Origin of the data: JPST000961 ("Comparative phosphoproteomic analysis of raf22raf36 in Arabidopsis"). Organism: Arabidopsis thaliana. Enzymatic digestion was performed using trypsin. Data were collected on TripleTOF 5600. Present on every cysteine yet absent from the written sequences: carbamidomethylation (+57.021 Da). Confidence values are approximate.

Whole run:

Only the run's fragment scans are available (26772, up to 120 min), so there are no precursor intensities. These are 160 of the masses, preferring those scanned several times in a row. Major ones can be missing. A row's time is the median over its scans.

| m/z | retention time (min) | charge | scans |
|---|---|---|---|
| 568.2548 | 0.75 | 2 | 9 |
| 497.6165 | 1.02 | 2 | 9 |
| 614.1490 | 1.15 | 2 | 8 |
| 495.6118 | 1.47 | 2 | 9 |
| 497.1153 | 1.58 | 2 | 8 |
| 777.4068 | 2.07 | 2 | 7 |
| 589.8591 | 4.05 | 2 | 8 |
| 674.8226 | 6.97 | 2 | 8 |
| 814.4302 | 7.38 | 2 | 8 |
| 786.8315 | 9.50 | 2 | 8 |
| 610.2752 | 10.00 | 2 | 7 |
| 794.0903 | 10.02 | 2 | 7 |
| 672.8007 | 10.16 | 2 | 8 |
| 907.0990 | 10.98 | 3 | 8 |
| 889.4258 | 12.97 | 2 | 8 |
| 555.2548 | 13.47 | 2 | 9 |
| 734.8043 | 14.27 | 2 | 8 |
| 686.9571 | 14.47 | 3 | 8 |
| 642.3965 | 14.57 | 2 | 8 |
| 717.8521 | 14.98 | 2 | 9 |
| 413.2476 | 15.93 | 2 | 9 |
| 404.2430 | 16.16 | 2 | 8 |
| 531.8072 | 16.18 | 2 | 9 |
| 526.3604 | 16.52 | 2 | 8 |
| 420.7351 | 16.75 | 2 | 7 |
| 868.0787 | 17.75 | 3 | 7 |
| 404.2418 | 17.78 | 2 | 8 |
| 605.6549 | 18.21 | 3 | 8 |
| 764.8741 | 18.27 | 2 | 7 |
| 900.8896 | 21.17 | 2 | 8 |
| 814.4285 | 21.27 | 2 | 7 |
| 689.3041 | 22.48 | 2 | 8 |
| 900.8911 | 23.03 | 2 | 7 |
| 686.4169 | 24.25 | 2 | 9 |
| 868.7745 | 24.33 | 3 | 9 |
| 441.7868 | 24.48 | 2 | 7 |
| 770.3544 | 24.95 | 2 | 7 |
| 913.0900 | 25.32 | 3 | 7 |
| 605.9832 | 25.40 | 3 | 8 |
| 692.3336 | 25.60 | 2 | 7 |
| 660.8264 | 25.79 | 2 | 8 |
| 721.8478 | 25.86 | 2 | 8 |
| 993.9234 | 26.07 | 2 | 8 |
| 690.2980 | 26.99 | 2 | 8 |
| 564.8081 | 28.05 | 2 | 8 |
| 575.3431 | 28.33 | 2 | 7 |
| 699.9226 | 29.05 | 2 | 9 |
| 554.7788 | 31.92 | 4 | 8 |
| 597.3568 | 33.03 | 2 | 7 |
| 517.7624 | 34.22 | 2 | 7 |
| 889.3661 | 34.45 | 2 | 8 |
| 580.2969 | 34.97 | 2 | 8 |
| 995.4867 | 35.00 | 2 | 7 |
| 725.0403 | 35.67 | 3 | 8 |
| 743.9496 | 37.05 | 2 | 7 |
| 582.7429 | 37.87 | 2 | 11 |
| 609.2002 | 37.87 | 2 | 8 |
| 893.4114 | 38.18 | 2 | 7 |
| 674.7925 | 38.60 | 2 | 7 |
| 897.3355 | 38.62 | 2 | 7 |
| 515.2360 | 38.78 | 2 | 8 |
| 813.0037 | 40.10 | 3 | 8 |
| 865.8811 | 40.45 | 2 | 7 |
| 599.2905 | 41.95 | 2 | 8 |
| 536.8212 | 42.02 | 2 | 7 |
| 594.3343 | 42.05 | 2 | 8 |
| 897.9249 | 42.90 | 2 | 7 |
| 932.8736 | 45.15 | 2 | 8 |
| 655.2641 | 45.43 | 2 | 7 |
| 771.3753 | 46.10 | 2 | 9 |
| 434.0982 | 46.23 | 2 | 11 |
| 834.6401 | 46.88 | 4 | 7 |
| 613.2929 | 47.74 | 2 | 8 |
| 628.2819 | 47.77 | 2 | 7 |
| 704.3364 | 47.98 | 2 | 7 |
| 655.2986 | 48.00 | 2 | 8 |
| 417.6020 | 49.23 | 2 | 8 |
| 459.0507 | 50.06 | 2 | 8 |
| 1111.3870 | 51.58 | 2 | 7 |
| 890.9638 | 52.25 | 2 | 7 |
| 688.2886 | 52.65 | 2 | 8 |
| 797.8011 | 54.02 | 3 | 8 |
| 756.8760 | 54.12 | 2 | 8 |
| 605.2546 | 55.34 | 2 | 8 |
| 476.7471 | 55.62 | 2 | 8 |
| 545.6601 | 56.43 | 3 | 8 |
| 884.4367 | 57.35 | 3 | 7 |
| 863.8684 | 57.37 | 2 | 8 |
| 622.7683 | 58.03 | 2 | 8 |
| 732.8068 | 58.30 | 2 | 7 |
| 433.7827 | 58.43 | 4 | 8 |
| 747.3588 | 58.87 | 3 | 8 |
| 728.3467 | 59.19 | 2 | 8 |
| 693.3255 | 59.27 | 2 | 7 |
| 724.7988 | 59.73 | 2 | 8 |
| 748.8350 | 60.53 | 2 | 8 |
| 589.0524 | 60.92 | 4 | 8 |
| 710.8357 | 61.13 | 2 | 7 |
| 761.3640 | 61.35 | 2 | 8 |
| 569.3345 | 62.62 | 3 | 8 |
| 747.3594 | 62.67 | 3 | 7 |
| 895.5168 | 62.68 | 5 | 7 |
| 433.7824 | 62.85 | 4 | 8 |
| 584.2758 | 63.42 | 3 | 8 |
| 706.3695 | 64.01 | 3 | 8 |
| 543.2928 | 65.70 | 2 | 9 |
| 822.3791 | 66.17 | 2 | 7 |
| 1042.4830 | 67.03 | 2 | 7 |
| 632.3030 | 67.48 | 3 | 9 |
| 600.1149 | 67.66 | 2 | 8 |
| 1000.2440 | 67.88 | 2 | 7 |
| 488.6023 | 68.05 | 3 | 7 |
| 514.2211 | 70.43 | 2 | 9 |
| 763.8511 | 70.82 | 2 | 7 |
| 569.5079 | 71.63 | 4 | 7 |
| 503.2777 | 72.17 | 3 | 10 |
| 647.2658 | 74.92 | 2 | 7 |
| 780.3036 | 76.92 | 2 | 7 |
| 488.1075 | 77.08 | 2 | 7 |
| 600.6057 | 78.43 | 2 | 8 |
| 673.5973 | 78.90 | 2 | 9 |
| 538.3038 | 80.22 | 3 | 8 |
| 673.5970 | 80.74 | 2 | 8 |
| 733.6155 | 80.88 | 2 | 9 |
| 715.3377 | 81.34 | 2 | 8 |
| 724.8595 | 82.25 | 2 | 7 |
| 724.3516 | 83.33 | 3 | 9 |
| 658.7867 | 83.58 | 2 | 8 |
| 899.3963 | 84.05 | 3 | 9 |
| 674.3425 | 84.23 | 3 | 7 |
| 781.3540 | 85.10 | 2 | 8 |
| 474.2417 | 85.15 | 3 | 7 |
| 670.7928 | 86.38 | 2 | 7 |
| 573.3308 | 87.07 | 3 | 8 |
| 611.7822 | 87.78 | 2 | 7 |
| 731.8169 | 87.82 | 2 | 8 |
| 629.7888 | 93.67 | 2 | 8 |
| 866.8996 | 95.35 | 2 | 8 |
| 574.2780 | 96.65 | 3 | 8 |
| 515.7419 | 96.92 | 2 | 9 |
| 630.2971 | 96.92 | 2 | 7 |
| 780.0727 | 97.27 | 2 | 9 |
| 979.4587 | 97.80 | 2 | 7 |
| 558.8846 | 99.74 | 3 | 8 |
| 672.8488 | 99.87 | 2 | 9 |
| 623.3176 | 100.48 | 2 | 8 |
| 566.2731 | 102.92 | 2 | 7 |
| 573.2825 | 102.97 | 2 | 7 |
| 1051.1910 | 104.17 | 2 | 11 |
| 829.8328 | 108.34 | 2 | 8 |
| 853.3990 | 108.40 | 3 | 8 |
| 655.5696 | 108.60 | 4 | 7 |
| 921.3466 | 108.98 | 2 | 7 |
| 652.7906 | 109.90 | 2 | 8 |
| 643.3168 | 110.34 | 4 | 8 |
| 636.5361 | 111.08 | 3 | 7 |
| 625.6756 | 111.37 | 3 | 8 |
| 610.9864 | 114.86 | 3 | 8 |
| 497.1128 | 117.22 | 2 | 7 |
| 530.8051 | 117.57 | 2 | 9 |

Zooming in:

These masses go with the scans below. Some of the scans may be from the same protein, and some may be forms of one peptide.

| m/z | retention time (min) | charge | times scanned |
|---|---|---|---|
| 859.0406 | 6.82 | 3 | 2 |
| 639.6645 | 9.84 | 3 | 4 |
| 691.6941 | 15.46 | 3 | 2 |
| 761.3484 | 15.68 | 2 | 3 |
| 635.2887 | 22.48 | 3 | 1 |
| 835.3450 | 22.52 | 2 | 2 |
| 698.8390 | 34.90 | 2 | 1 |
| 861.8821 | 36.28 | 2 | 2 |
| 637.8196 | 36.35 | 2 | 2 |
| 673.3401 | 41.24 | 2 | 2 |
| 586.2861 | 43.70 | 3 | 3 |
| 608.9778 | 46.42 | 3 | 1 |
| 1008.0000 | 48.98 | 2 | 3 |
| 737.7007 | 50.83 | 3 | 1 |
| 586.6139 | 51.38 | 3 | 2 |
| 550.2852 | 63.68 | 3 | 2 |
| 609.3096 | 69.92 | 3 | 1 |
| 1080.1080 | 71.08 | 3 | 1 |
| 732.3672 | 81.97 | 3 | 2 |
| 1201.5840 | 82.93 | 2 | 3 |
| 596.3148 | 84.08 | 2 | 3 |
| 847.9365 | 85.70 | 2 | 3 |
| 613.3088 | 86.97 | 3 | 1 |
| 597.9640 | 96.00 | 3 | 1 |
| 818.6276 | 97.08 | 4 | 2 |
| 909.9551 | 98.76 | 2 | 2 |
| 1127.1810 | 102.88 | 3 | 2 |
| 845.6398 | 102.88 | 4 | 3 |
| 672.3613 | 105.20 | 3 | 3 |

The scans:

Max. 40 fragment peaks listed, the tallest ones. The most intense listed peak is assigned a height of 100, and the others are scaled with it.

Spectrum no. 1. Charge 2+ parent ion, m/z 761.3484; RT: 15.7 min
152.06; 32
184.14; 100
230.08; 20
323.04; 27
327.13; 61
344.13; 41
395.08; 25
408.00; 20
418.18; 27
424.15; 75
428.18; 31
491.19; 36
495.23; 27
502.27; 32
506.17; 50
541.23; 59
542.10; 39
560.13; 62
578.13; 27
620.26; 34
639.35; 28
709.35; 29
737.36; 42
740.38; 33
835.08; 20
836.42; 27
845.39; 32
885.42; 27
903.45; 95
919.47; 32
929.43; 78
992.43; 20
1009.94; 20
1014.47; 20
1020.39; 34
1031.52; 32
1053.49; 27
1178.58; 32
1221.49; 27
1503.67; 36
Matched peaks: 740.38 y6 | 903.45 y7 +Y | 1178.58 y9 +FQ | 230.08 b2 +ND | 491.19 b4 +NF | 1221.49 b10-NH3
Candidates, best first:
#1 NDNFQYTHFAHK (confidence 99%)
Source protein: Oxysterol-binding protein-related protein 3C (ORP3C, Q93Y40)

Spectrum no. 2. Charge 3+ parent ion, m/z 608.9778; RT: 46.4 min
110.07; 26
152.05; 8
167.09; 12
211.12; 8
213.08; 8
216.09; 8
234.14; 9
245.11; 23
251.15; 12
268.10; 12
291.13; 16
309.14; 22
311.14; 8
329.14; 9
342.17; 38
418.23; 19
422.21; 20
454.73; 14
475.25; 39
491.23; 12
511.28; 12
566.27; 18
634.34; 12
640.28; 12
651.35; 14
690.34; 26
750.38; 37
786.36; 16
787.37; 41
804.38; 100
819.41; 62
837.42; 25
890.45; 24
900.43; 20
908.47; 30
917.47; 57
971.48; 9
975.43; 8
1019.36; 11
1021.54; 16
Matched peaks: 234.14 y2 +SK | 418.23 y4 +PS | 475.25 y5 +G | 690.34 y7 +SQ | 804.38 y8 +N | 917.47 y9 +L | 309.14 b3 +NGH | 422.21 b4 +L | 566.27 b6 +SG | 750.38 b8 +LA | 837.42 b9 +S | 908.47 b10 +A | 454.73 b10^2 | 1021.54 b11 +L | 511.28 b11^2 | 786.36 y8-H2O | 787.37 y8-NH3 | 900.43 y9-NH3 | 971.48 y10-NH3 | 491.23 b5-H2O | 819.41 b9-H2O | 890.45 b10-H2O | 251.15 int(HL) | 329.14 int(GPSS) | 110.07 imm H
Candidates, best first:
#1 NGHLSGLASALNSQGPSSK (confidence 99%)
Source protein: Protein MEI2-like 5 (ML5, Q8VWF5)

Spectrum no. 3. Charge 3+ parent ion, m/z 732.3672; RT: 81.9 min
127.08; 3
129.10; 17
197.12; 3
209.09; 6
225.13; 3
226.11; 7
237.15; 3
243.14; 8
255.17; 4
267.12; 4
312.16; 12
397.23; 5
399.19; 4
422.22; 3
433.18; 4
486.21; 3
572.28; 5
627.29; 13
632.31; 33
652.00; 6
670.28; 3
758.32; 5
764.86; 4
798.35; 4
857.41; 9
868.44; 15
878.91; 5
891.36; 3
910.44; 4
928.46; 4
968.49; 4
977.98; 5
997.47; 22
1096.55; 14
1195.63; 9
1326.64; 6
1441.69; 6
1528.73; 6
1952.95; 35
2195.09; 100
Matched peaks: 632.31 y5 | 868.44 y7 +HV | 997.47 y8 +E | 1096.55 y9 +V | 1195.63 y10 +V | 1326.64 y11 +M | 1441.69 y12 +D | 1528.73 y13 +S | 764.86 y13^2 | 878.91 y15^2 +DL | 928.46 y16^2 +V | 1952.95 y17 +P | 243.14 b2 +NK | 910.44 b16^2 | 225.13 b2-H2O | 2195.09 precursor | 312.16 int(PVD) | 433.18 int(SDMV)
Candidates, best first:
#1 NKPVDLSDMVVEHVQQNSR (confidence 99%)
Source protein: Proline-rich spliceosome-associated (PSP) family protein (At4g21660, A0A1P8B4Y6)

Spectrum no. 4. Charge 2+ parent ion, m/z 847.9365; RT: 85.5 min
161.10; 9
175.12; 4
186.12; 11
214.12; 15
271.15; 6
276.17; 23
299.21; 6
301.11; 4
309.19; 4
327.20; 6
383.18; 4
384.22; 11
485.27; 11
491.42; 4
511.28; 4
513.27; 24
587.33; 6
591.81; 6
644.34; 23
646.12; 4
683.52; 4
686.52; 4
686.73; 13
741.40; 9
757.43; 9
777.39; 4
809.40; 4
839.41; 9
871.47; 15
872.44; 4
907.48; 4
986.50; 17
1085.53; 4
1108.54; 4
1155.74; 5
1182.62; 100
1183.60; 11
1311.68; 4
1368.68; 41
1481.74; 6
Matched peaks: 175.12 y1 +R | 276.17 y2 +T | 644.34 y6 | 757.43 y7 +L | 871.47 y8 +N | 986.50 y9 +D | 1182.62 y11 +PV | 591.81 y11^2 | 1368.68 y13 +GE | 1481.74 y14 +L | 741.40 y14^2 | 214.12 b2 +NV | 327.20 b3 +L | 384.22 b4 +G | 513.27 b5 +E | 1108.54 b11 | 309.19 b3-H2O | 186.12 a2 | 299.21 a3 | 839.41 precursor-NH3^2
Candidates, best first:
#1 NVLGEPVDNLGPVDTR (confidence 99%)
Source protein: ATP synthase subunit beta, chloroplastic (atpB, P19366)

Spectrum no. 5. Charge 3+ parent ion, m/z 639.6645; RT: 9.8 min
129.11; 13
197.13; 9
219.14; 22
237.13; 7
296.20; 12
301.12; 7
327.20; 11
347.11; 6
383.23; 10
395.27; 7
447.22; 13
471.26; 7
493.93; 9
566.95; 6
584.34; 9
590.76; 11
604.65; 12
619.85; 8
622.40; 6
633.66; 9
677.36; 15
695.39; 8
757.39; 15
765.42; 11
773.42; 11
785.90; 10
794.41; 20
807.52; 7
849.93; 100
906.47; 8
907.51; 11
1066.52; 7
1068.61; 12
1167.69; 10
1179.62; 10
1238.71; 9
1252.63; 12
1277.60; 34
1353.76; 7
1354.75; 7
Matched peaks: 219.14 y2 +LS | 447.22 b5 | 773.42 b8 +PTK | 1068.61 b11 +PVV | 1167.69 b12 +V | 584.34 b12^2 | 1238.71 b13 +A | 619.85 b13^2 | 1353.76 b14 +D | 677.36 b14^2 | 757.39 b15^2 +C | 785.90 b16^2 +G | 849.93 b17^2 +Q | 906.47 b18^2 +L | 633.66 precursor-H2O^3 | 296.20 int(PVV) | 327.20 int(KPT) | 395.27 int(PVVV) | 1354.75 b14 iso1
Candidates, best first:
#1 SSSGKPTKPVVVADCGQLS (confidence 99%)
Source protein: Peptidyl-prolyl cis-trans isomerase CYP18-3 (CYP18-3, P34790)

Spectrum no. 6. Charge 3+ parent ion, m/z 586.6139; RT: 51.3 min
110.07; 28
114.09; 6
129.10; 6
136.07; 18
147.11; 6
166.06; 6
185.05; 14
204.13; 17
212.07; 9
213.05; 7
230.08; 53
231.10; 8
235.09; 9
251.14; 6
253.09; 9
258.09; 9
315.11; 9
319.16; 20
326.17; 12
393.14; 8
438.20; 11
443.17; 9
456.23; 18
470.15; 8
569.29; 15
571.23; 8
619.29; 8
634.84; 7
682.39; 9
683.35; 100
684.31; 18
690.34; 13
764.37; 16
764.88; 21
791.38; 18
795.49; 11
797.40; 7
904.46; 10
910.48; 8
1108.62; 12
Matched peaks: 319.16 y3 +N[+0.9840]GK | 456.23 y4 +H | 569.29 y5 +I | 682.39 y6 +L | 795.49 y7 +L | 1108.62 y10 +GQQ | 634.84 y11^2 +C | 683.35 y12^2 +P | 764.88 y13^2 +Y | 230.08 b2 +DN | 393.14 b3 +Y | 212.07 b2-H2O | 213.05 b2-NH3 | 258.09 int(PC) | 110.07 imm H | 136.07 imm Y
Candidates, best first:
#1 DNYPCGQQLLIHN[+0.9840]GK (confidence 99%)
Source protein: Ubiquitin receptor RAD23b (RAD23B, Q84L33) (or a close relative)

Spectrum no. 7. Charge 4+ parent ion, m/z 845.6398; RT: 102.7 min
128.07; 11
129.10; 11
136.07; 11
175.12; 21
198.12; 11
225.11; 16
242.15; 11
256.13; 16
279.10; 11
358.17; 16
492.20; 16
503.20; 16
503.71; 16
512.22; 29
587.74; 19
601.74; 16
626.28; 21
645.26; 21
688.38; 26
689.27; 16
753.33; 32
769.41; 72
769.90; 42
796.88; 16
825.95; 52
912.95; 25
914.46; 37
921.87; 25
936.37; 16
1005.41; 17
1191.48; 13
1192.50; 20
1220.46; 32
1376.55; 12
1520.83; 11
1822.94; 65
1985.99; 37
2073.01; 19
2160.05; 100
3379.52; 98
Matched peaks: 175.12 y1 +R | 914.46 y8 | 769.41 y13^2 | 825.95 y14^2 +L | 1822.94 y16 +GD | 1985.99 y17 +Y | 2073.01 y18 +S | 2160.05 y19 +S | 753.33 b6 | 1220.46 b10 | 921.87 b16^2 | 512.22 b9-H3PO4^2 | 601.74 b10-H2O^2 | 645.26 b11-H2O^2 | 1376.55 b12-H2O | 198.12 a2 | 3379.52 precursor
Candidates, best first:
#1 PQFDHQNS[+79.9663]SVSSYGDLPELQRPETSPLDR (confidence 55%)
#2 PQFDHQNSS[+79.9663]VSSYGDLPELQRPETSPLDR (confidence 30%)
Source protein: Regulator of Vps4 activity in the MVB pathway protein (ISTL1, F4HUX0)

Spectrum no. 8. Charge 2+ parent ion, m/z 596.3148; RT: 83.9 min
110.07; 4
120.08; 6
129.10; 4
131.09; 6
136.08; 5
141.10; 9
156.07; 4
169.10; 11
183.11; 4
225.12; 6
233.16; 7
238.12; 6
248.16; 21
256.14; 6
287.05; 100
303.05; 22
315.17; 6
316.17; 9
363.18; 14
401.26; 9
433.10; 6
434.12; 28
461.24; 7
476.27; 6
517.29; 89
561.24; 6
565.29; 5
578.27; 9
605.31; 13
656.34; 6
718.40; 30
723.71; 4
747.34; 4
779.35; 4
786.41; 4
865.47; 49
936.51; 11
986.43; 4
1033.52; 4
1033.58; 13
Matched peaks: 248.16 y2 +TK | 476.27 y4 +LD | 605.31 y5 +E | 718.40 y6 +I | 865.47 y7 +F | 936.51 y8 +A | 517.29 y9^2 +P | 129.10 y1-H2O | 238.12 b3-H2O | 316.17 int(PAF) | 461.24 int(AFIE) | 120.08 imm F
Candidates, best first:
#1 SAPAFIELDTK (confidence 99%)
Source protein: ATP synthase subunit beta, chloroplastic (atpB, P19366)

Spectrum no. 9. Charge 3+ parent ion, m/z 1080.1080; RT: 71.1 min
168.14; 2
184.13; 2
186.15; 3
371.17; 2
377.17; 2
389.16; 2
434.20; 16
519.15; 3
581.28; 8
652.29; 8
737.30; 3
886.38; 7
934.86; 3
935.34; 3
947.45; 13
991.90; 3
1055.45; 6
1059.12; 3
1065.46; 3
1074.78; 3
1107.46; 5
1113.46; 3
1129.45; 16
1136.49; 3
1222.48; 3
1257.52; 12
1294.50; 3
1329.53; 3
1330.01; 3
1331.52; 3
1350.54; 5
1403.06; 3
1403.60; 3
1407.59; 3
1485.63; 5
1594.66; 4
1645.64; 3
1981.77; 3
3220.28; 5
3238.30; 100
Matched peaks: 434.20 y4 | 652.29 y6 +AF | 886.38 y8 +SM[+15.9949] | 1129.45 y10 +DQ | 1257.52 y11 +Q | 1485.63 y13 +DL | 1645.64 y14 +C | 1331.52 y23^2 | 737.30 b6 | 947.45 b8 +PI | 1107.46 b9 +C | 1222.48 b10 +D | 1350.54 b11 +Q | 1407.59 b12 +G | 934.86 b16^2 | 1981.77 b17 +L | 1055.45 b18^2 +Q | 1329.53 b23^2 | 1403.06 b24^2 +F | 1065.46 y10-CH4SO | 3238.30 precursor
Candidates, best first:
#1 NHPLDCPICDQGGECDLQDQSM[+15.9949]AFGSDR (confidence 99%)
Source protein: NADH dehydrogenase [ubiquinone] iron-sulfur protein 1, mitochondrial (EMB1467, Q9FGI6)

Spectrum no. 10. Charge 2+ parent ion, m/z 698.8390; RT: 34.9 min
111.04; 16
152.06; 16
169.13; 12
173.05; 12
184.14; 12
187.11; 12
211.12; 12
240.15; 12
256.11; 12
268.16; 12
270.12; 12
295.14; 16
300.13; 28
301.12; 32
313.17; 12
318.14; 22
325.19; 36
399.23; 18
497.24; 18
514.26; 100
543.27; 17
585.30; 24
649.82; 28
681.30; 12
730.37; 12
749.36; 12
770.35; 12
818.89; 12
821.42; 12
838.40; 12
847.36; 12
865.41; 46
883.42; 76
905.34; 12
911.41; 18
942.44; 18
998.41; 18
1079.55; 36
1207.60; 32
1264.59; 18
Matched peaks: 318.14 y3 +QGN | 514.26 y5 +PV | 585.30 y6 +A | 911.41 y10 | 399.23 b4 | 543.27 b6 +SG | 883.42 b10 | 1079.55 b12 +PV | 1207.60 b13 +Q | 173.05 y2-NH3 | 300.13 y3-H2O | 301.12 y3-NH3 | 497.24 y5-NH3 | 865.41 b10-H2O | 325.19 int(PVQ)
Candidates, best first:
#1 AIDVSGPDGAPVQGN (confidence 99%)
Source protein: Cold shock protein 2 (CSP2, Q41188)

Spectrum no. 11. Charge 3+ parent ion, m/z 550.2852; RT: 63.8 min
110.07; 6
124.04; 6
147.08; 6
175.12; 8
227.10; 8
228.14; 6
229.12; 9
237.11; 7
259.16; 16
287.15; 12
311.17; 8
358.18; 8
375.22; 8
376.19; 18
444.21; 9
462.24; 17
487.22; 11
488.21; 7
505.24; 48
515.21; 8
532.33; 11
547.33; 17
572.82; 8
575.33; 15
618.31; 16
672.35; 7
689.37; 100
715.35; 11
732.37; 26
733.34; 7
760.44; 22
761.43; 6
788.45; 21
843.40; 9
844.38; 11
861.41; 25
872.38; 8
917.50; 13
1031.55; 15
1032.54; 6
Matched peaks: 175.12 y1 +R | 376.19 y3 +SN | 505.24 y4 +E | 618.31 y5 +I | 732.37 y6 +N | 861.41 y7 +E | 375.22 b3 +RFA | 462.24 b4 +S | 575.33 b5 +I | 689.37 b6 +N | 788.45 b7 +V | 917.50 b8 +E | 572.82 b10^2 +NI | 487.22 y4-H2O | 488.21 y4-NH3 | 843.40 y7-H2O | 844.38 y7-NH3 | 287.15 b2-NH3 | 358.18 b3-NH3 | 672.35 b6-NH3 | 547.33 a5 | 760.44 a7 | 444.21 int(NIES)
Candidates, best first:
#1 RFASINVENIESNR (confidence 99%)
Source protein: Fructose-bisphosphate aldolase 5, cytosolic (FBA5, O65581)

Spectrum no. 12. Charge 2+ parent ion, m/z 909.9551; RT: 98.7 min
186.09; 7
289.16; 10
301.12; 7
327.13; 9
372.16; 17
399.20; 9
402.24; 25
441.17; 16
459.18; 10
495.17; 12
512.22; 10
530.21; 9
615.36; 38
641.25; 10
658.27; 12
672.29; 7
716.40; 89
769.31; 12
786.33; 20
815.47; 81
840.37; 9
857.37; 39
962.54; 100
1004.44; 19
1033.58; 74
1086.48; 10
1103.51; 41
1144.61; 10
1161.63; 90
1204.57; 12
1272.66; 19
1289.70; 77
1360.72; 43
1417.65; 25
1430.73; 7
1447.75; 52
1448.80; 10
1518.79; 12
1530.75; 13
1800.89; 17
Matched peaks: 289.16 y2 +NR | 402.24 y3 +I | 615.36 y5 +NV | 716.40 y6 +T | 815.47 y7 +V | 962.54 y8 +F | 1033.58 y9 +A | 1161.63 y10 +Q | 1289.70 y11 +Q | 1360.72 y12 +A | 1447.75 y13 +S | 1518.79 y14 +A | 186.09 b2 +NA | 372.16 b4 +DA | 459.18 b5 +S | 530.21 b6 +A | 658.27 b7 +Q | 786.33 b8 +Q | 857.37 b9 +A | 1004.44 b10 +F | 1103.51 b11 +V | 1204.57 b12 +T | 1417.65 b14 +NV | 1530.75 b15 +I | 1144.61 y10-NH3 | 1272.66 y11-NH3 | 1430.73 y13-NH3 | 441.17 b5-H2O | 512.22 b6-H2O | 641.25 b7-NH3 | 769.31 b8-NH3 | 1086.48 b11-NH3 | 399.20 int(AQQA)
Candidates, best first:
#1 NADASAQQAFVTNVINR (confidence 99%)
Source protein: GDSL esterase/lipase ESM1 (ESM1, Q9LJG3)

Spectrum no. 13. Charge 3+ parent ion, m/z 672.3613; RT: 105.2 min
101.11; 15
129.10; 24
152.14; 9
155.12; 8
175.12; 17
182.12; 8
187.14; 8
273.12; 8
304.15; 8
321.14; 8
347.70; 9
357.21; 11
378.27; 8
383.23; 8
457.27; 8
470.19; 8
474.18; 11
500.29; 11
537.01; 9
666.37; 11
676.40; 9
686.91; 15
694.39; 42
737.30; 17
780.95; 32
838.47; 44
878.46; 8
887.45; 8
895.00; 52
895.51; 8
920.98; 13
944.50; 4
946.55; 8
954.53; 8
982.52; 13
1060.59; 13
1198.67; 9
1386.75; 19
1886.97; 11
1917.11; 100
Matched peaks: 175.12 y1 +R | 500.29 y4 +PID | 694.39 y6 +PP | 347.70 y6^2 | 887.45 y15^2 | 1886.97 y16 +L | 357.21 b3 +KLD | 920.98 b16^2 | 273.12 y2-NH3 | 946.55 y8-NH3 | 1060.59 y9-NH3 | 686.91 y12-H3PO4^2 | 780.95 y14-H3PO4^2 | 838.47 y15-H3PO4^2 | 895.00 y16-H3PO4^2 | 954.53 b9-H3PO4 | 101.11 a1
Candidates, best first:
#1 KLDTSLS[+79.9663]INLRPPPIDR (confidence 75%)
#2 KLDTS[+79.9663]LSINLRPPPIDR (confidence 15%)
#3 KLDT[+79.9663]SLSINLRPPPIDR (confidence 10%)
Source protein: Protein STRUBBELIG-RECEPTOR FAMILY 6 (SRF6, Q9C8M9)

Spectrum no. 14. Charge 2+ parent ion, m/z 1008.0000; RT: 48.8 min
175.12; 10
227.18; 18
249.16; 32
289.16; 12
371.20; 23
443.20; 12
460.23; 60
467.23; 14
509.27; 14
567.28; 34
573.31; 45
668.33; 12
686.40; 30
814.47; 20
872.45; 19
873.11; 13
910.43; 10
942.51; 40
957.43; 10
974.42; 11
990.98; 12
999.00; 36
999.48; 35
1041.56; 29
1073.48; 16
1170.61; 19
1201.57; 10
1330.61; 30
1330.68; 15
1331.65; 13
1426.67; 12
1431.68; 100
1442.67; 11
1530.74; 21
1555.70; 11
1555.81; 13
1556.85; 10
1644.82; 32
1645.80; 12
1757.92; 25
Matched peaks: 175.12 y1 +R | 289.16 y2 +N | 460.23 y4 +GN | 573.31 y5 +L | 686.40 y6 +L | 942.51 y8 +QQ | 1170.61 y10 +EV | 1330.68 y11 +C | 1431.68 y12 +T | 1530.74 y13 +V | 1644.82 y14 +N | 1757.92 y15 +I | 371.20 b3 +QEI | 974.42 b8 | 1073.48 b9 +V | 1201.57 b10 +Q | 1442.67 b12 +QL | 1555.81 b13 +L | 443.20 y4-NH3 | 467.23 b4-H2O | 567.28 b5-NH3 | 668.33 b6-NH3 | 999.00 precursor-H2O^2 | 999.48 precursor-NH3^2
Candidates, best first:
#1 QEINVTCEVQQLLGNNR (confidence 99%)
Source protein: ATP synthase subunit beta, chloroplastic (atpB, P19366)

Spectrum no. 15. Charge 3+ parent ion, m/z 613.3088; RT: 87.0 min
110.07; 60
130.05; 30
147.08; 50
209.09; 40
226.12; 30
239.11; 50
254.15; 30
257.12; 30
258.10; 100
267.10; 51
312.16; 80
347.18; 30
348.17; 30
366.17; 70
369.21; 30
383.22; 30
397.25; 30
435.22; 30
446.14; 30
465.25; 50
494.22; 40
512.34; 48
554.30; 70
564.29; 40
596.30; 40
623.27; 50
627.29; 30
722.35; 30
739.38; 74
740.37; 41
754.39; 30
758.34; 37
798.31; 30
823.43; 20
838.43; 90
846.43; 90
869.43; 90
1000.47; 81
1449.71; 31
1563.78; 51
Matched peaks: 147.08 y1 +Q | 739.38 y6 | 838.43 y7 +V | 554.30 b5 | 869.43 b8 +LSD | 435.22 b8^2 | 1000.47 b9 +M | 1563.78 b14 | 846.43 b15^2 +Q | 130.05 y1-NH3 | 257.12 y2-H2O | 258.10 y2-NH3 | 623.27 y5-NH3 | 722.35 y6-NH3 | 226.12 b2-NH3 | 627.29 int(PVDLSD) | 110.07 imm H
Candidates, best first:
#1 NKPVDLSDMVVEHVQQ (confidence 90%)
Source protein: Proline-rich spliceosome-associated (PSP) family protein (At4g21660, A0A1P8B4Y6)

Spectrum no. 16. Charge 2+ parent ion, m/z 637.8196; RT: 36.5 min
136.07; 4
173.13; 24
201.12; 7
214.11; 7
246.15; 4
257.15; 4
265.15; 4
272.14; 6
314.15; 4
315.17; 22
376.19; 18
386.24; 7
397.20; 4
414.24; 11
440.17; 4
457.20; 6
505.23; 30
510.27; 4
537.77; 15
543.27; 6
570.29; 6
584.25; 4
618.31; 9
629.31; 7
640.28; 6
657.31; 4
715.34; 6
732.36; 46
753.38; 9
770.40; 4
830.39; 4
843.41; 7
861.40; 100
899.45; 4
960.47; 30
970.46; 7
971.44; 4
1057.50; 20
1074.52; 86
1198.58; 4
Compared with scan 11, this peptide measures about 374.21 Da lighter. Shared peaks include scan 11's y3, y4, y6 and y7. Moved by the same mass: that scan's b5 to 201.12 (b2 here).
Matched peaks: 376.19 y3 +SNR | 505.23 y4 +E | 732.36 y6 +NI | 861.40 y7 +E | 960.47 y8 +V | 1074.52 y9 +N | 537.77 y9^2 | 201.12 b2 +SI | 543.27 b5 +NVE | 657.31 b6 +N | 770.40 b7 +I | 899.45 b8 +E | 715.34 y6-NH3 | 843.41 y7-H2O | 1057.50 y9-NH3 | 397.20 b4-NH3 | 640.28 b6-NH3 | 753.38 b7-NH3 | 173.13 a2 | 629.31 precursor-NH3^2
Candidates, best first:
#1 SINVENIESNR (confidence 99%)
Source protein: Fructose-bisphosphate aldolase 5, cytosolic (FBA5, O65581)

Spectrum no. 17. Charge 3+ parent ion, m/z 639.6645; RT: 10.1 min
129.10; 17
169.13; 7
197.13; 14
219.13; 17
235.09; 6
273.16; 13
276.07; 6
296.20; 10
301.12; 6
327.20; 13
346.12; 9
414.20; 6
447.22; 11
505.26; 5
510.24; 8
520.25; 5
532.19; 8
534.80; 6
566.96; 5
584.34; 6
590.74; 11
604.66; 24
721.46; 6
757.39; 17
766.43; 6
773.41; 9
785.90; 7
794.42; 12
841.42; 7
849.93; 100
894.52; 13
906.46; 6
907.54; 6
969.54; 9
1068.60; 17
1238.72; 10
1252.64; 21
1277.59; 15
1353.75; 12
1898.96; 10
Same precursor as scan 5 and at about the same time. Recurring here: that scan's b12^2, b13, b14, b15^2, b16^2, b17^2, b18^2 and y2.
Matched peaks: 219.13 y2 +LS | 447.22 b5 | 773.41 b8 +PTK | 969.54 b10 +PV | 1068.60 b11 +V | 534.80 b11^2 | 584.34 b12^2 +V | 1238.72 b13 +A | 1353.75 b14 +D | 757.39 b15^2 +C | 785.90 b16^2 +G | 849.93 b17^2 +Q | 906.46 b18^2 +L | 301.12 b4-H2O | 841.42 b17-NH3^2 | 197.13 int(PV) | 273.16 int(SGK) | 296.20 int(PVV) | 346.12 int(CGQ)
Candidates, best first:
#1 SSSGKPTKPVVVADCGQLS (confidence 99%)
Source protein: Peptidyl-prolyl cis-trans isomerase CYP18-3 (CYP18-3, P34790)

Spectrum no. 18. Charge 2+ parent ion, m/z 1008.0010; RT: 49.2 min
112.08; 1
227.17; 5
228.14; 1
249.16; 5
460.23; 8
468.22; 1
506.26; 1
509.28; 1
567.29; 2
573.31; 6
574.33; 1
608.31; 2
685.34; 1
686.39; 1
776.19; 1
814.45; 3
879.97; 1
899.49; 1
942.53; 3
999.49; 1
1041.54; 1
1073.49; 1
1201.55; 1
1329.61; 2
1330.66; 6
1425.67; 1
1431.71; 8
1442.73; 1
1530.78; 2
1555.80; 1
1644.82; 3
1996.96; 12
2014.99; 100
The same precursor as scan 14 and at about the same time. Recurring here: that scan's b10, b13, y4, y5, y6, y11, y12 and y14.
Matched peaks: 460.23 y4 | 573.31 y5 +L | 686.39 y6 +L | 814.45 y7 +Q | 942.53 y8 +Q | 1330.66 y11 +CEV | 1431.71 y12 +T | 1530.78 y13 +V | 1644.82 y14 +N | 685.34 b6 | 1073.49 b9 +CEV | 1201.55 b10 +Q | 1329.61 b11 +Q | 1555.80 b13 +LL | 468.22 b4-NH3 | 567.29 b5-NH3 | 1425.67 b12-NH3 | 999.49 precursor-NH3^2 | 2014.99 precursor
Candidates, best first:
#1 QEINVTCEVQQLLGNNR (confidence 99%)
Source protein: ATP synthase subunit beta, chloroplastic (atpB, P19366)

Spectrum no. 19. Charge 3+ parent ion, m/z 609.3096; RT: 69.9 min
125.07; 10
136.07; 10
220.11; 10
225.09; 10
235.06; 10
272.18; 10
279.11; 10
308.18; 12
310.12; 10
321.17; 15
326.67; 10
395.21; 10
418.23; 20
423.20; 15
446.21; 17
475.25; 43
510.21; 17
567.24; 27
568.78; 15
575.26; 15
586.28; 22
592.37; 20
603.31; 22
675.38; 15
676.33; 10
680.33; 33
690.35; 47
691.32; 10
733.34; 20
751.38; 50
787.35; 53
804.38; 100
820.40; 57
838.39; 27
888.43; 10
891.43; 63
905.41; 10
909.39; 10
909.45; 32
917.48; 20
Against scan 2, this peptide measures about 1.00 Da heavier. Recurring here: that scan's y4, y5, y7, y8 and y9. Moved by the same mass: that scan's b4 to 423.20, b8 to 751.38, b10 to 909.45.
Matched peaks: 418.23 y4 | 475.25 y5 +G | 603.31 y6 +Q | 690.35 y7 +S | 804.38 y8 +N | 917.48 y9 +L | 310.12 b3 +N[+0.9840]GH | 423.20 b4 +L | 567.24 b6 +SG | 680.33 b7 +L | 751.38 b8 +A | 838.39 b9 +S | 909.45 b10 +A | 568.78 b12^2 +LN | 676.33 b14^2 +SQ | 586.28 y6-NH3 | 787.35 y8-NH3 | 820.40 b9-H2O | 891.43 b10-H2O | 446.21 b10-H2O^2 | 395.21 a4
Candidates, best first:
#1 N[+0.9840]GHLSGLASALNSQGPSSK (confidence 98%)
Source protein: Protein MEI2-like 5 (ML5, Q8VWF5)

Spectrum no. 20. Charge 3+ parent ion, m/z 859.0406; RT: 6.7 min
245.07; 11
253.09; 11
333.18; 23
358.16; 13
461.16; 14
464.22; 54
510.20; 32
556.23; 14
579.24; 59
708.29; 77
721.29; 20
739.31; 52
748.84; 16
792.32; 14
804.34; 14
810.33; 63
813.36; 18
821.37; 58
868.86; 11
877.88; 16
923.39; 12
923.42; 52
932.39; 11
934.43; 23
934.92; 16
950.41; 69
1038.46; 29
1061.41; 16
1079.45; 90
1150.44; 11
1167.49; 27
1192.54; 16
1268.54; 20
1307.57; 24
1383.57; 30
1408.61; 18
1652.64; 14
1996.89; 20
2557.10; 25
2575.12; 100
Matched peaks: 333.18 y3 +GEK | 464.22 y4 +M | 579.24 y5 +D | 708.29 y6 +E | 821.37 y7 +L | 950.41 y8 +E | 1079.45 y9 +E | 1192.54 y10 +L | 1307.57 y11 +D | 1408.61 y12 +T | 253.09 b2 +DH | 510.20 b4 +QE | 739.31 b6 +TQ | 810.33 b7 +A | 923.42 b8 +L | 1038.46 b9 +D | 1167.49 b10 +E | 1268.54 b11 +T | 1383.57 b12 +D | 748.84 b13^2 +L | 813.36 b14^2 +E | 877.88 b15^2 +E | 934.43 b16^2 +L | 1996.89 b17 +E | 804.34 y7-NH3 | 932.39 y8-H2O | 721.29 b6-H2O | 792.32 b7-H2O | 1150.44 b10-NH3 | 868.86 b15-H2O^2
Candidates, best first:
#1 DHQETQALDETDLEELEDMGEK (confidence 99%)
Source protein: hypothetical protein (AT9943_LOCUS16861, A0A7G2F177)

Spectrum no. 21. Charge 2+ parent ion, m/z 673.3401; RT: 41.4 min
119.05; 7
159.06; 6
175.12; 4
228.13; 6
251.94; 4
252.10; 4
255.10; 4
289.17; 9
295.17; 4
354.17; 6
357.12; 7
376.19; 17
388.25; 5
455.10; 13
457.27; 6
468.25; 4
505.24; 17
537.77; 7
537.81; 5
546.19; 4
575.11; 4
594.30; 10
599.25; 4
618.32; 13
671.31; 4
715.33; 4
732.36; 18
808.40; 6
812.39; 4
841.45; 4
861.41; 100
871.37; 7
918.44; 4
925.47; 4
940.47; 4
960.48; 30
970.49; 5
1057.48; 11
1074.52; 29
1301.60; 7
Against scan 16, the neutral mass is about 71.04 Da heavier. Recurring here: that scan's y3, y4, y6, y7, y8, y9 and y9^2. Shifted by that mass: that scan's b7 to 841.45 (b8 here), b8 to 970.49 (b9 here).
Matched peaks: 175.12 y1 +R | 289.17 y2 +N | 376.19 y3 +S | 505.24 y4 +E | 618.32 y5 +I | 732.36 y6 +N | 861.41 y7 +E | 960.48 y8 +V | 1074.52 y9 +N | 537.77 y9^2 | 594.30 y10^2 +I | 841.45 b8 | 970.49 b9 +E | 715.33 y6-NH3 | 1057.48 y9-NH3 | 468.25 b5-NH3 | 228.13 int(IN)
Candidates, best first:
#1 ASINVENIESNR (confidence 99%)
Source protein: Fructose-bisphosphate aldolase 5, cytosolic (FBA5, O65581)

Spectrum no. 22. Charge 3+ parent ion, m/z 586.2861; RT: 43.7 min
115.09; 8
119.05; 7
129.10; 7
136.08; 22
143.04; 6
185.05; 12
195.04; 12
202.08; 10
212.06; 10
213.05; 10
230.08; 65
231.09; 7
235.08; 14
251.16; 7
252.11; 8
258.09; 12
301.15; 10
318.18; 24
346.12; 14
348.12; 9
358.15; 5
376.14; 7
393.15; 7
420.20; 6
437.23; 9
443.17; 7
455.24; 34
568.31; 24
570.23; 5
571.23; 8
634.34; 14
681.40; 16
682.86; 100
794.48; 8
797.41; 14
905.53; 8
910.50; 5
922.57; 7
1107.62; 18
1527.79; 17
Against scan 6, this peptide measures about 0.98 Da lighter. The peaks in common include that scan's b2. Shifted by that mass: that scan's y3 to 318.18, y4 to 455.24, y5 to 568.31, y6 to 681.40, y10 to 1107.62.
Matched peaks: 318.18 y3 +NGK | 455.24 y4 +H | 568.31 y5 +I | 681.40 y6 +L | 794.48 y7 +L | 1107.62 y10 +GQQ | 634.34 y11^2 +C | 682.86 y12^2 +P | 1527.79 y13 +Y | 230.08 b2 +DN | 129.10 y1-H2O | 301.15 y3-NH3 | 905.53 y8-NH3 | 212.06 b2-H2O | 213.05 b2-NH3 | 202.08 a2 | 252.11 int(HN) | 346.12 int(CGQ) | 443.17 int(PCGQ) | 136.08 imm Y
Candidates, best first:
#1 DNYPCGQQLLIHNGK (confidence 99%)
Source protein: Ubiquitin receptor RAD23b (RAD23B, Q84L33) (or a close relative)

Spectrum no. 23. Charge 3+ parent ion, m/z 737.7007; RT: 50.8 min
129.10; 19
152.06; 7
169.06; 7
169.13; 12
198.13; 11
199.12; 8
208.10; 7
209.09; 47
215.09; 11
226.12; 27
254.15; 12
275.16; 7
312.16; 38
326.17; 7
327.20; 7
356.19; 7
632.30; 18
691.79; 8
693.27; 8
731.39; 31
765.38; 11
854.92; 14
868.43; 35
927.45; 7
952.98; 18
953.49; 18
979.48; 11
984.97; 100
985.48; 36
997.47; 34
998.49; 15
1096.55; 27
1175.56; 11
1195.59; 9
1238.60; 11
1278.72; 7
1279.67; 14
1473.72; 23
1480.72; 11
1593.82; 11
Compared with scan 3, this peptide measures about 16.00 Da heavier. Recurring here: scan 3's y5, y7, y8 and y9.
Matched peaks: 632.30 y5 | 731.39 y6 +V | 868.43 y7 +H | 997.47 y8 +E | 1096.55 y9 +V | 984.97 y17^2 | 1480.72 b13 | 979.48 y8-H2O | 927.45 y16-H2O^2 | 952.98 y17-CH4SO^2 | 226.12 b2-NH3 | 356.19 int(VQQ)
Candidates, best first:
#1 NKPVDLSDM[+15.9949]VVEHVQQNSR (confidence 90%)
Source protein: Proline-rich spliceosome-associated (PSP) family protein (At4g21660, A0A1P8B4Y6)

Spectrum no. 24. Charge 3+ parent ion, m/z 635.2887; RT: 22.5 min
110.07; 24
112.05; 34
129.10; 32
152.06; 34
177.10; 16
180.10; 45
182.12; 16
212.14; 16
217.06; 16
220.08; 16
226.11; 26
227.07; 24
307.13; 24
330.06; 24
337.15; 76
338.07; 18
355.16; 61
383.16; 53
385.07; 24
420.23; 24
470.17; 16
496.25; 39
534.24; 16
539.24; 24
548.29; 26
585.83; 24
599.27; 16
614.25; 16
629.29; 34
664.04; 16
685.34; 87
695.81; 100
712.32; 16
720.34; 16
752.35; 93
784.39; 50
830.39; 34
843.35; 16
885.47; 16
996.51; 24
Matched peaks: 420.23 y3 +LCK | 548.29 y4 +Q | 685.34 y5 +H | 885.47 y7 +TV | 695.81 y11^2 | 752.35 y12^2 +I | 830.39 y14^2 +GV | 129.10 y1-H2O | 996.51 y8-H2O | 227.07 b2-H2O | 383.16 b4-H2O | 496.25 b5-H2O | 629.29 precursor-H2O^3 | 539.24 int(HQLC) | 110.07 imm H
Candidates, best first:
#1 EDGVIM[+15.9949]NDETVHQLCK (confidence 90%)
Source protein: Delta-aminolevulinic acid dehydratase 1, chloroplastic (HEMB1, Q9SFH9)

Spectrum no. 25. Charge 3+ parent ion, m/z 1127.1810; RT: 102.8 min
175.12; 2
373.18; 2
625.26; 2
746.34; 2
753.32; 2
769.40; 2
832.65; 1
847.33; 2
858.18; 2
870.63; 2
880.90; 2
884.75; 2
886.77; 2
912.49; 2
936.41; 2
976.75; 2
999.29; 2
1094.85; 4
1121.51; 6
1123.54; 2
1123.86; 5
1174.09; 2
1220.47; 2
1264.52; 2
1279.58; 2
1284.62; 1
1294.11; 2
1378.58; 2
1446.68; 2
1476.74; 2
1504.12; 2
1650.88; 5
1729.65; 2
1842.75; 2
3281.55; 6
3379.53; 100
Matched peaks: 175.12 y1 +R | 769.40 y13^2 | 1650.88 y14 +L | 1446.68 y25^2 | 753.32 b6 | 1220.47 b10 | 1729.65 b15 | 1842.75 b16 +L | 936.41 b8-H3PO4 | 1121.51 precursor-NH3^3 | 3379.53 precursor
Candidates, best first:
#1 PQFDHQNS[+79.9663]SVSSYGDLPELQRPETSPLDR (confidence 55%)
#2 PQFDHQNSS[+79.9663]VSSYGDLPELQRPETSPLDR (confidence 25%)
Source protein: Regulator of Vps4 activity in the MVB pathway protein (ISTL1, F4HUX0), if the peptide is right

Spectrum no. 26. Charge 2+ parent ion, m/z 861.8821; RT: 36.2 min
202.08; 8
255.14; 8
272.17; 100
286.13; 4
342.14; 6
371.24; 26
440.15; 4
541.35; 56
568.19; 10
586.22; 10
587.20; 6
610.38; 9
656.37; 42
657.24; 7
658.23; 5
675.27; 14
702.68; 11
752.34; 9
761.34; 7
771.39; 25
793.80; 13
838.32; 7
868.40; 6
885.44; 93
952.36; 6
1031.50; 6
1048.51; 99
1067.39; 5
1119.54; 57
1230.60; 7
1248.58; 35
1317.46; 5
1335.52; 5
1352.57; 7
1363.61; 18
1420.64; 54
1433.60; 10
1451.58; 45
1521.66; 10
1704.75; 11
Matched peaks: 272.17 y2 +PR | 371.24 y3 +V | 541.35 y5 +GL | 656.37 y6 +N[+0.9840] | 771.39 y7 +D | 885.44 y8 +N | 1048.51 y9 +Y | 1119.54 y10 +A | 1248.58 y11 +E | 1363.61 y12 +D | 1420.64 y13 +G | 1521.66 y14 +T | 761.34 y14^2 | 202.08 b2 +NS | 675.27 b7 | 838.32 b8 +Y | 952.36 b9 +N | 1067.39 b10 +D | 1451.58 b14 | 255.14 y2-NH3 | 1230.60 y11-H2O | 752.34 y14-H2O^2 | 342.14 b4-H2O | 586.22 b6-H2O | 587.20 b6-NH3 | 657.24 b7-H2O | 658.23 b7-NH3 | 1335.52 b13-NH3 | 1433.60 b14-H2O
Candidates, best first:
#1 NSTGDEAYNDN[+0.9840]GLVPR (confidence 99%)
Source protein: Delta-aminolevulinic acid dehydratase 1, chloroplastic (HEMB1, Q9SFH9)

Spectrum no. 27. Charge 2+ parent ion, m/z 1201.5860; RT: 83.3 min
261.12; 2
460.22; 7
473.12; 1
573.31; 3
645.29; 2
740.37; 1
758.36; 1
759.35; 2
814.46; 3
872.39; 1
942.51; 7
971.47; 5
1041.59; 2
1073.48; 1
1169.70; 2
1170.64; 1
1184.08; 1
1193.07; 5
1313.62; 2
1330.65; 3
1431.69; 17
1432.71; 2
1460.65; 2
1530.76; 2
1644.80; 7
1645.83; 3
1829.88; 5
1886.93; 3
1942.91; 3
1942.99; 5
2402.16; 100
Against scan 18, this peptide measures about 387.17 Da heavier. The peaks in common include scan 18's y4, y5, y7, y11, y12, y13 and y14. Shifted by that mass: that scan's b9 to 1460.65 (b13 here).
Matched peaks: 460.22 y4 | 573.31 y5 +L | 814.46 y7 +QL | 942.51 y8 +Q | 1041.59 y9 +V | 1170.64 y10 +E | 1330.65 y11 +C | 1431.69 y12 +T | 1530.76 y13 +V | 1644.80 y14 +N | 1886.93 y16 +EI | 758.36 b7 | 872.39 b8 +N | 971.47 b9 +V | 1460.65 b13 | 1829.88 b16 +QQL | 1942.91 b17 +L | 1313.62 y11-NH3 | 1193.07 precursor-NH3^2 | 2402.16 precursor
Candidates, best first:
#1 DTLGQ[+0.9840]EINVTCEVQQLLGNNR (confidence 90%)
Source protein: ATP synthase subunit beta, chloroplastic (atpB, P19366)

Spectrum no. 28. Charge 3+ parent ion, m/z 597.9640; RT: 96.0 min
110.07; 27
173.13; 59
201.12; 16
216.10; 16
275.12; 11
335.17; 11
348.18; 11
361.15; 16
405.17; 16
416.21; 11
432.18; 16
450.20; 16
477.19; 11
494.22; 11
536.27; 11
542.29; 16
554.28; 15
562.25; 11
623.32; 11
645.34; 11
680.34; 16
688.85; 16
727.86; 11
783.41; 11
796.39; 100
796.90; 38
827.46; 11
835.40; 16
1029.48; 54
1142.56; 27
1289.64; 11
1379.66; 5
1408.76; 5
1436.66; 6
Matched peaks: 494.22 y4 | 835.40 y7 +LDL | 1029.48 y9 +GH | 1142.56 y10 +I | 1289.64 y11 +F | 688.85 y12^2 +S | 796.39 y15^2 +SGA | 201.12 b2 +SI | 416.21 b5 +SGA | 680.34 y12-NH3^2 | 173.13 a2 | 216.10 int(SGA) | 110.07 imm H
Candidates, best first:
#1 SISGASFIGHLDLSHNH (confidence 90%)
Source protein: Leucine-rich repeat-containing N-terminal plant-type domain-containing protein (AN1_LOCUS13511, A0A654F948)

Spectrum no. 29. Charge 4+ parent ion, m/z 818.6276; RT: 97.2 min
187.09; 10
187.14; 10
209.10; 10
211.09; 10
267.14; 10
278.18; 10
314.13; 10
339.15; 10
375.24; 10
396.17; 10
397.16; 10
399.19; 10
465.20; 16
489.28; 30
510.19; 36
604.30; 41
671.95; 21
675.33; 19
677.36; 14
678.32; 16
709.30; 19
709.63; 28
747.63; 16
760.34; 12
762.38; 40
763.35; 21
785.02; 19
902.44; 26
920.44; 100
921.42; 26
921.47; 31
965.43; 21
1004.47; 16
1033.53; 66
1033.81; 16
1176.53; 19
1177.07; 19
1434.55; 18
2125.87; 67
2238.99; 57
Matched peaks: 375.24 y3 +TVR | 489.28 y4 +N | 604.30 y5 +D | 675.33 y6 +A | 762.38 y7 +S | 920.44 y9 +TG | 1033.53 y10 +L | 921.42 y24^3 | 209.10 b2 +AH | 510.19 b5 +DAD | 760.34 b7 +LH | 2125.87 b18 | 709.30 b18^3 | 2238.99 b19 +I | 1176.53 b20^2 +L | 902.44 y9-H2O
Candidates, best first:
#1 AHDADLHCVDWNPHDDNLILTGSADNTVR (confidence 90%)
Source protein: WD-40 repeat-containing protein MSI4 (MSI4, O22607)

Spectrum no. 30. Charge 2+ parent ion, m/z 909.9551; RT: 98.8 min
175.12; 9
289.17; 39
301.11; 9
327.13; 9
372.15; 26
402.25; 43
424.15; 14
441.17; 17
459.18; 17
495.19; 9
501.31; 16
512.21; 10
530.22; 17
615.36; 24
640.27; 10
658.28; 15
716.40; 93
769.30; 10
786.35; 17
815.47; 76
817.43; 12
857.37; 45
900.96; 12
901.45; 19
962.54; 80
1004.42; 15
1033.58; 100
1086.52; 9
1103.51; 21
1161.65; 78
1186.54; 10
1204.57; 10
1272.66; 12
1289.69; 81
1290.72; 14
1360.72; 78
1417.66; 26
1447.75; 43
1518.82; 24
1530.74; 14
The same precursor as scan 12 and at about the same time. The peaks in common include that scan's y7, y8, y9, y10, y11, y12, y13 and y14.
Matched peaks: 175.12 y1 +R | 289.17 y2 +N | 402.25 y3 +I | 501.31 y4 +V | 615.36 y5 +N | 716.40 y6 +T | 815.47 y7 +V | 962.54 y8 +F | 1033.58 y9 +A | 1161.65 y10 +Q | 1289.69 y11 +Q | 1360.72 y12 +A | 1447.75 y13 +S | 1518.82 y14 +A | 817.43 y15^2 +D | 301.11 b3 +NAD | 372.15 b4 +A | 459.18 b5 +S | 530.22 b6 +A | 658.28 b7 +Q | 857.37 b9 +QA | 1103.51 b11 +FV | 1204.57 b12 +T | 1417.66 b14 +NV | 1530.74 b15 +I | 1272.66 y11-NH3 | 441.17 b5-H2O | 512.21 b6-H2O | 640.27 b7-H2O | 769.30 b8-NH3 | 1186.54 b12-H2O | 900.96 precursor-H2O^2 | 901.45 precursor-NH3^2
Candidates, best first:
#1 NADASAQQAFVTNVINR (confidence 99%)
Source protein: GDSL esterase/lipase ESM1 (ESM1, Q9LJG3)

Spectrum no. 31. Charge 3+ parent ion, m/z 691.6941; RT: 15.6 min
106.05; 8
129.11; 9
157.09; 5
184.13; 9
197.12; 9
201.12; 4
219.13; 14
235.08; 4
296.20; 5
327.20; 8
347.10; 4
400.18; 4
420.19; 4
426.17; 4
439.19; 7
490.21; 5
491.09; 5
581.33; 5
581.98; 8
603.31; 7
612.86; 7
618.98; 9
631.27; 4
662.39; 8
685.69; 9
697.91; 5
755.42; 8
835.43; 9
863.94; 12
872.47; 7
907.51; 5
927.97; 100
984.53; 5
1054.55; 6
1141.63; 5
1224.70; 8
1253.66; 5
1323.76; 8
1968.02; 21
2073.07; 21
Compared with scan 5, the neutral mass is about 156.09 Da heavier. The peaks in common include scan 5's y2. Moved by the same mass, divided by the ion's charge: that scan's b5 to 603.31 (b7 here), b11 to 1224.70 (b13 here), b12 to 1323.76 (b14 here), b12^2 to 662.39 (b14^2 here), b13^2 to 697.91 (b15^2 here).
Matched peaks: 106.05 y1 +S | 219.13 y2 +L | 157.09 b2 +VG | 603.31 b7 | 1224.70 b13 | 612.86 b13^2 | 1323.76 b14 +V | 662.39 b14^2 | 697.91 b15^2 +A | 755.42 b16^2 +D | 835.43 b17^2 +C | 863.94 b18^2 +G | 927.97 b19^2 +Q | 1968.02 b20 +L | 984.53 b20^2 | 201.12 y2-H2O | 400.18 b5-H2O | 685.69 precursor-H2O^3 | 2073.07 precursor | 296.20 int(PVV) | 327.20 int(KPT) | 581.33 int(PVVVAD)
Candidates, best first:
#1 VGSSSGKPTKPVVVADCGQLS (confidence 99%)
Source protein: Peptidyl-prolyl cis-trans isomerase CYP18-3 (CYP18-3, P34790)

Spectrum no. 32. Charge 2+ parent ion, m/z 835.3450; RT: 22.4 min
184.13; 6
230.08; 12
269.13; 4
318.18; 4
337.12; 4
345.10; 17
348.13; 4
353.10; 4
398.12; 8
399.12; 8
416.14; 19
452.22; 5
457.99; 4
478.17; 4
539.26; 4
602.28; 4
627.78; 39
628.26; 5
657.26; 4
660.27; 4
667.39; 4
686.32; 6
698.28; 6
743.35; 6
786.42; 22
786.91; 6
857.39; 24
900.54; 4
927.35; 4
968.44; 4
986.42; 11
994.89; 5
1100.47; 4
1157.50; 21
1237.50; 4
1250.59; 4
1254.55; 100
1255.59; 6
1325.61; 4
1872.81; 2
Matched peaks: 452.22 y4 | 539.26 y5 +S | 686.32 y6 +F | 743.35 y7 +G | 857.39 y8 +N | 986.42 y9 +E | 1100.47 y10 +N | 1157.50 y11 +G | 1254.55 y12 +P | 627.78 y12^2 | 1325.61 y13 +A | 230.08 b2 +NN[+0.9840] | 345.10 b3 +D | 416.14 b4 +A | 927.35 b9 | 968.44 y9-H2O | 399.12 b4-NH3
Candidates, best first:
#1 NN[+0.9840]DAPGNENGFSGGYR (confidence 60%)
#2 N[+0.9840]NDAPGNENGFSGGYR (confidence 40%)
Source protein: RGG repeats nuclear RNA binding protein C (RGGC, Q9LVT8)

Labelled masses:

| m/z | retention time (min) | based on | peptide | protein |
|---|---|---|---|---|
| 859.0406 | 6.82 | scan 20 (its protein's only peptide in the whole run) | DHQETQALDETDLEELEDMGEK | hypothetical protein (A0A7G2F177) (rests on one peptide) |
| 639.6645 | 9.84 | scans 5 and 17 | SSSGKPTKPVVVADCGQLS | CYP18-3 |
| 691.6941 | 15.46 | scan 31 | VGSSSGKPTKPVVVADCGQLS | CYP18-3 |
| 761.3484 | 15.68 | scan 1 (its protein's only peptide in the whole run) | NDNFQYTHFAHK | ORP3C (rests on one peptide) |
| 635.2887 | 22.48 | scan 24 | EDGVIM[+15.9949]NDETVHQLCK | HEMB1 |
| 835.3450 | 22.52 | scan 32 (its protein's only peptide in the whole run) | NN[+0.9840]DAPGNENGFSGGYR (site uncertain) | RGGC (rests on one peptide) |
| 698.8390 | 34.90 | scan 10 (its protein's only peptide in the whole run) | AIDVSGPDGAPVQGN | CSP2 (rests on one peptide) |
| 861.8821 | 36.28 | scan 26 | NSTGDEAYNDN[+0.9840]GLVPR | HEMB1 |
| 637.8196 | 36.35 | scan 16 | SINVENIESNR | FBA5 |
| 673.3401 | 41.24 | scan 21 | ASINVENIESNR | FBA5 |
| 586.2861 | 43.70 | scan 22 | DNYPCGQQLLIHNGK | RAD23B (or a close relative) |
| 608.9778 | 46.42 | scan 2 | NGHLSGLASALNSQGPSSK | ML5 |
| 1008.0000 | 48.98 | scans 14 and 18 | QEINVTCEVQQLLGNNR | atpB |
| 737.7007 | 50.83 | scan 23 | NKPVDLSDM[+15.9949]VVEHVQQNSR | Proline-rich spliceosome-associated (PSP) family protein (A0A1P8B4Y6) |
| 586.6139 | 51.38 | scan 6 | DNYPCGQQLLIHN[+0.9840]GK | RAD23B (or a close relative) |
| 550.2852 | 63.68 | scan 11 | RFASINVENIESNR | FBA5 |
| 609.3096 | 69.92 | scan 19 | N[+0.9840]GHLSGLASALNSQGPSSK | ML5 |
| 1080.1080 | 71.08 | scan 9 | NHPLDCPICDQGGECDLQDQSM[+15.9949]AFGSDR | EMB1467 |
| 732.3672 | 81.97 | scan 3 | NKPVDLSDMVVEHVQQNSR | Proline-rich spliceosome-associated (PSP) family protein (A0A1P8B4Y6) |
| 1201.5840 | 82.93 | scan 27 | DTLGQ[+0.9840]EINVTCEVQQLLGNNR | atpB |
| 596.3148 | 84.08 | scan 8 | SAPAFIELDTK | atpB |
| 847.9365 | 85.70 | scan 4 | NVLGEPVDNLGPVDTR | atpB |
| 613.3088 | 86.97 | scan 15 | NKPVDLSDMVVEHVQQ | Proline-rich spliceosome-associated (PSP) family protein (A0A1P8B4Y6) |
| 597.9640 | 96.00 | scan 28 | SISGASFIGHLDLSHNH | Leucine-rich repeat-containing N-terminal plant-type domain-containing protein (A0A654F948) |
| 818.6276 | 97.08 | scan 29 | AHDADLHCVDWNPHDDNLILTGSADNTVR | MSI4 |
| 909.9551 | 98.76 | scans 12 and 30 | NADASAQQAFVTNVINR | ESM1 |
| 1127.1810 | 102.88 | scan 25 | PQFDHQNS[+79.9663]SVSSYGDLPELQRPETSPLDR (uncertain) | ISTL1, if the peptide is right |
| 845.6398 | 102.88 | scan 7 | PQFDHQNS[+79.9663]SVSSYGDLPELQRPETSPLDR (site uncertain) | ISTL1 |
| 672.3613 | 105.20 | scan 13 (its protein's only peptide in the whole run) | KLDTSLS[+79.9663]INLRPPPIDR (site uncertain) | SRF6 (rests on one peptide) |

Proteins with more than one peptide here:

- Scans 3, 15 and 23: 2 peptides of Proline-rich spliceosome-associated (PSP) family protein (At4g21660, A0A1P8B4Y6). These scans cover residues 643-661 of its 678 residues.
- Scans 4, 8, 14, 18 and 27: 4 peptides of ATP synthase subunit beta, chloroplastic (atpB, P19366). These scans cover residues 53-73, 112-127 and 135-145 of its 498 residues.
- Scans 5, 17 and 31: 2 peptides of Peptidyl-prolyl cis-trans isomerase CYP18-3 (CYP18-3, P34790). These scans cover residues 152-172 of its 172 residues.
- Scans 11, 16 and 21: 3 peptides of Fructose-bisphosphate aldolase 5, cytosolic (FBA5, O65581). These scans cover residues 39-52 of its 358 residues.
- Scans 24 and 26: 2 peptides of Delta-aminolevulinic acid dehydratase 1, chloroplastic (HEMB1, Q9SFH9). These scans cover residues 188-203 and 237-252 of its 430 residues.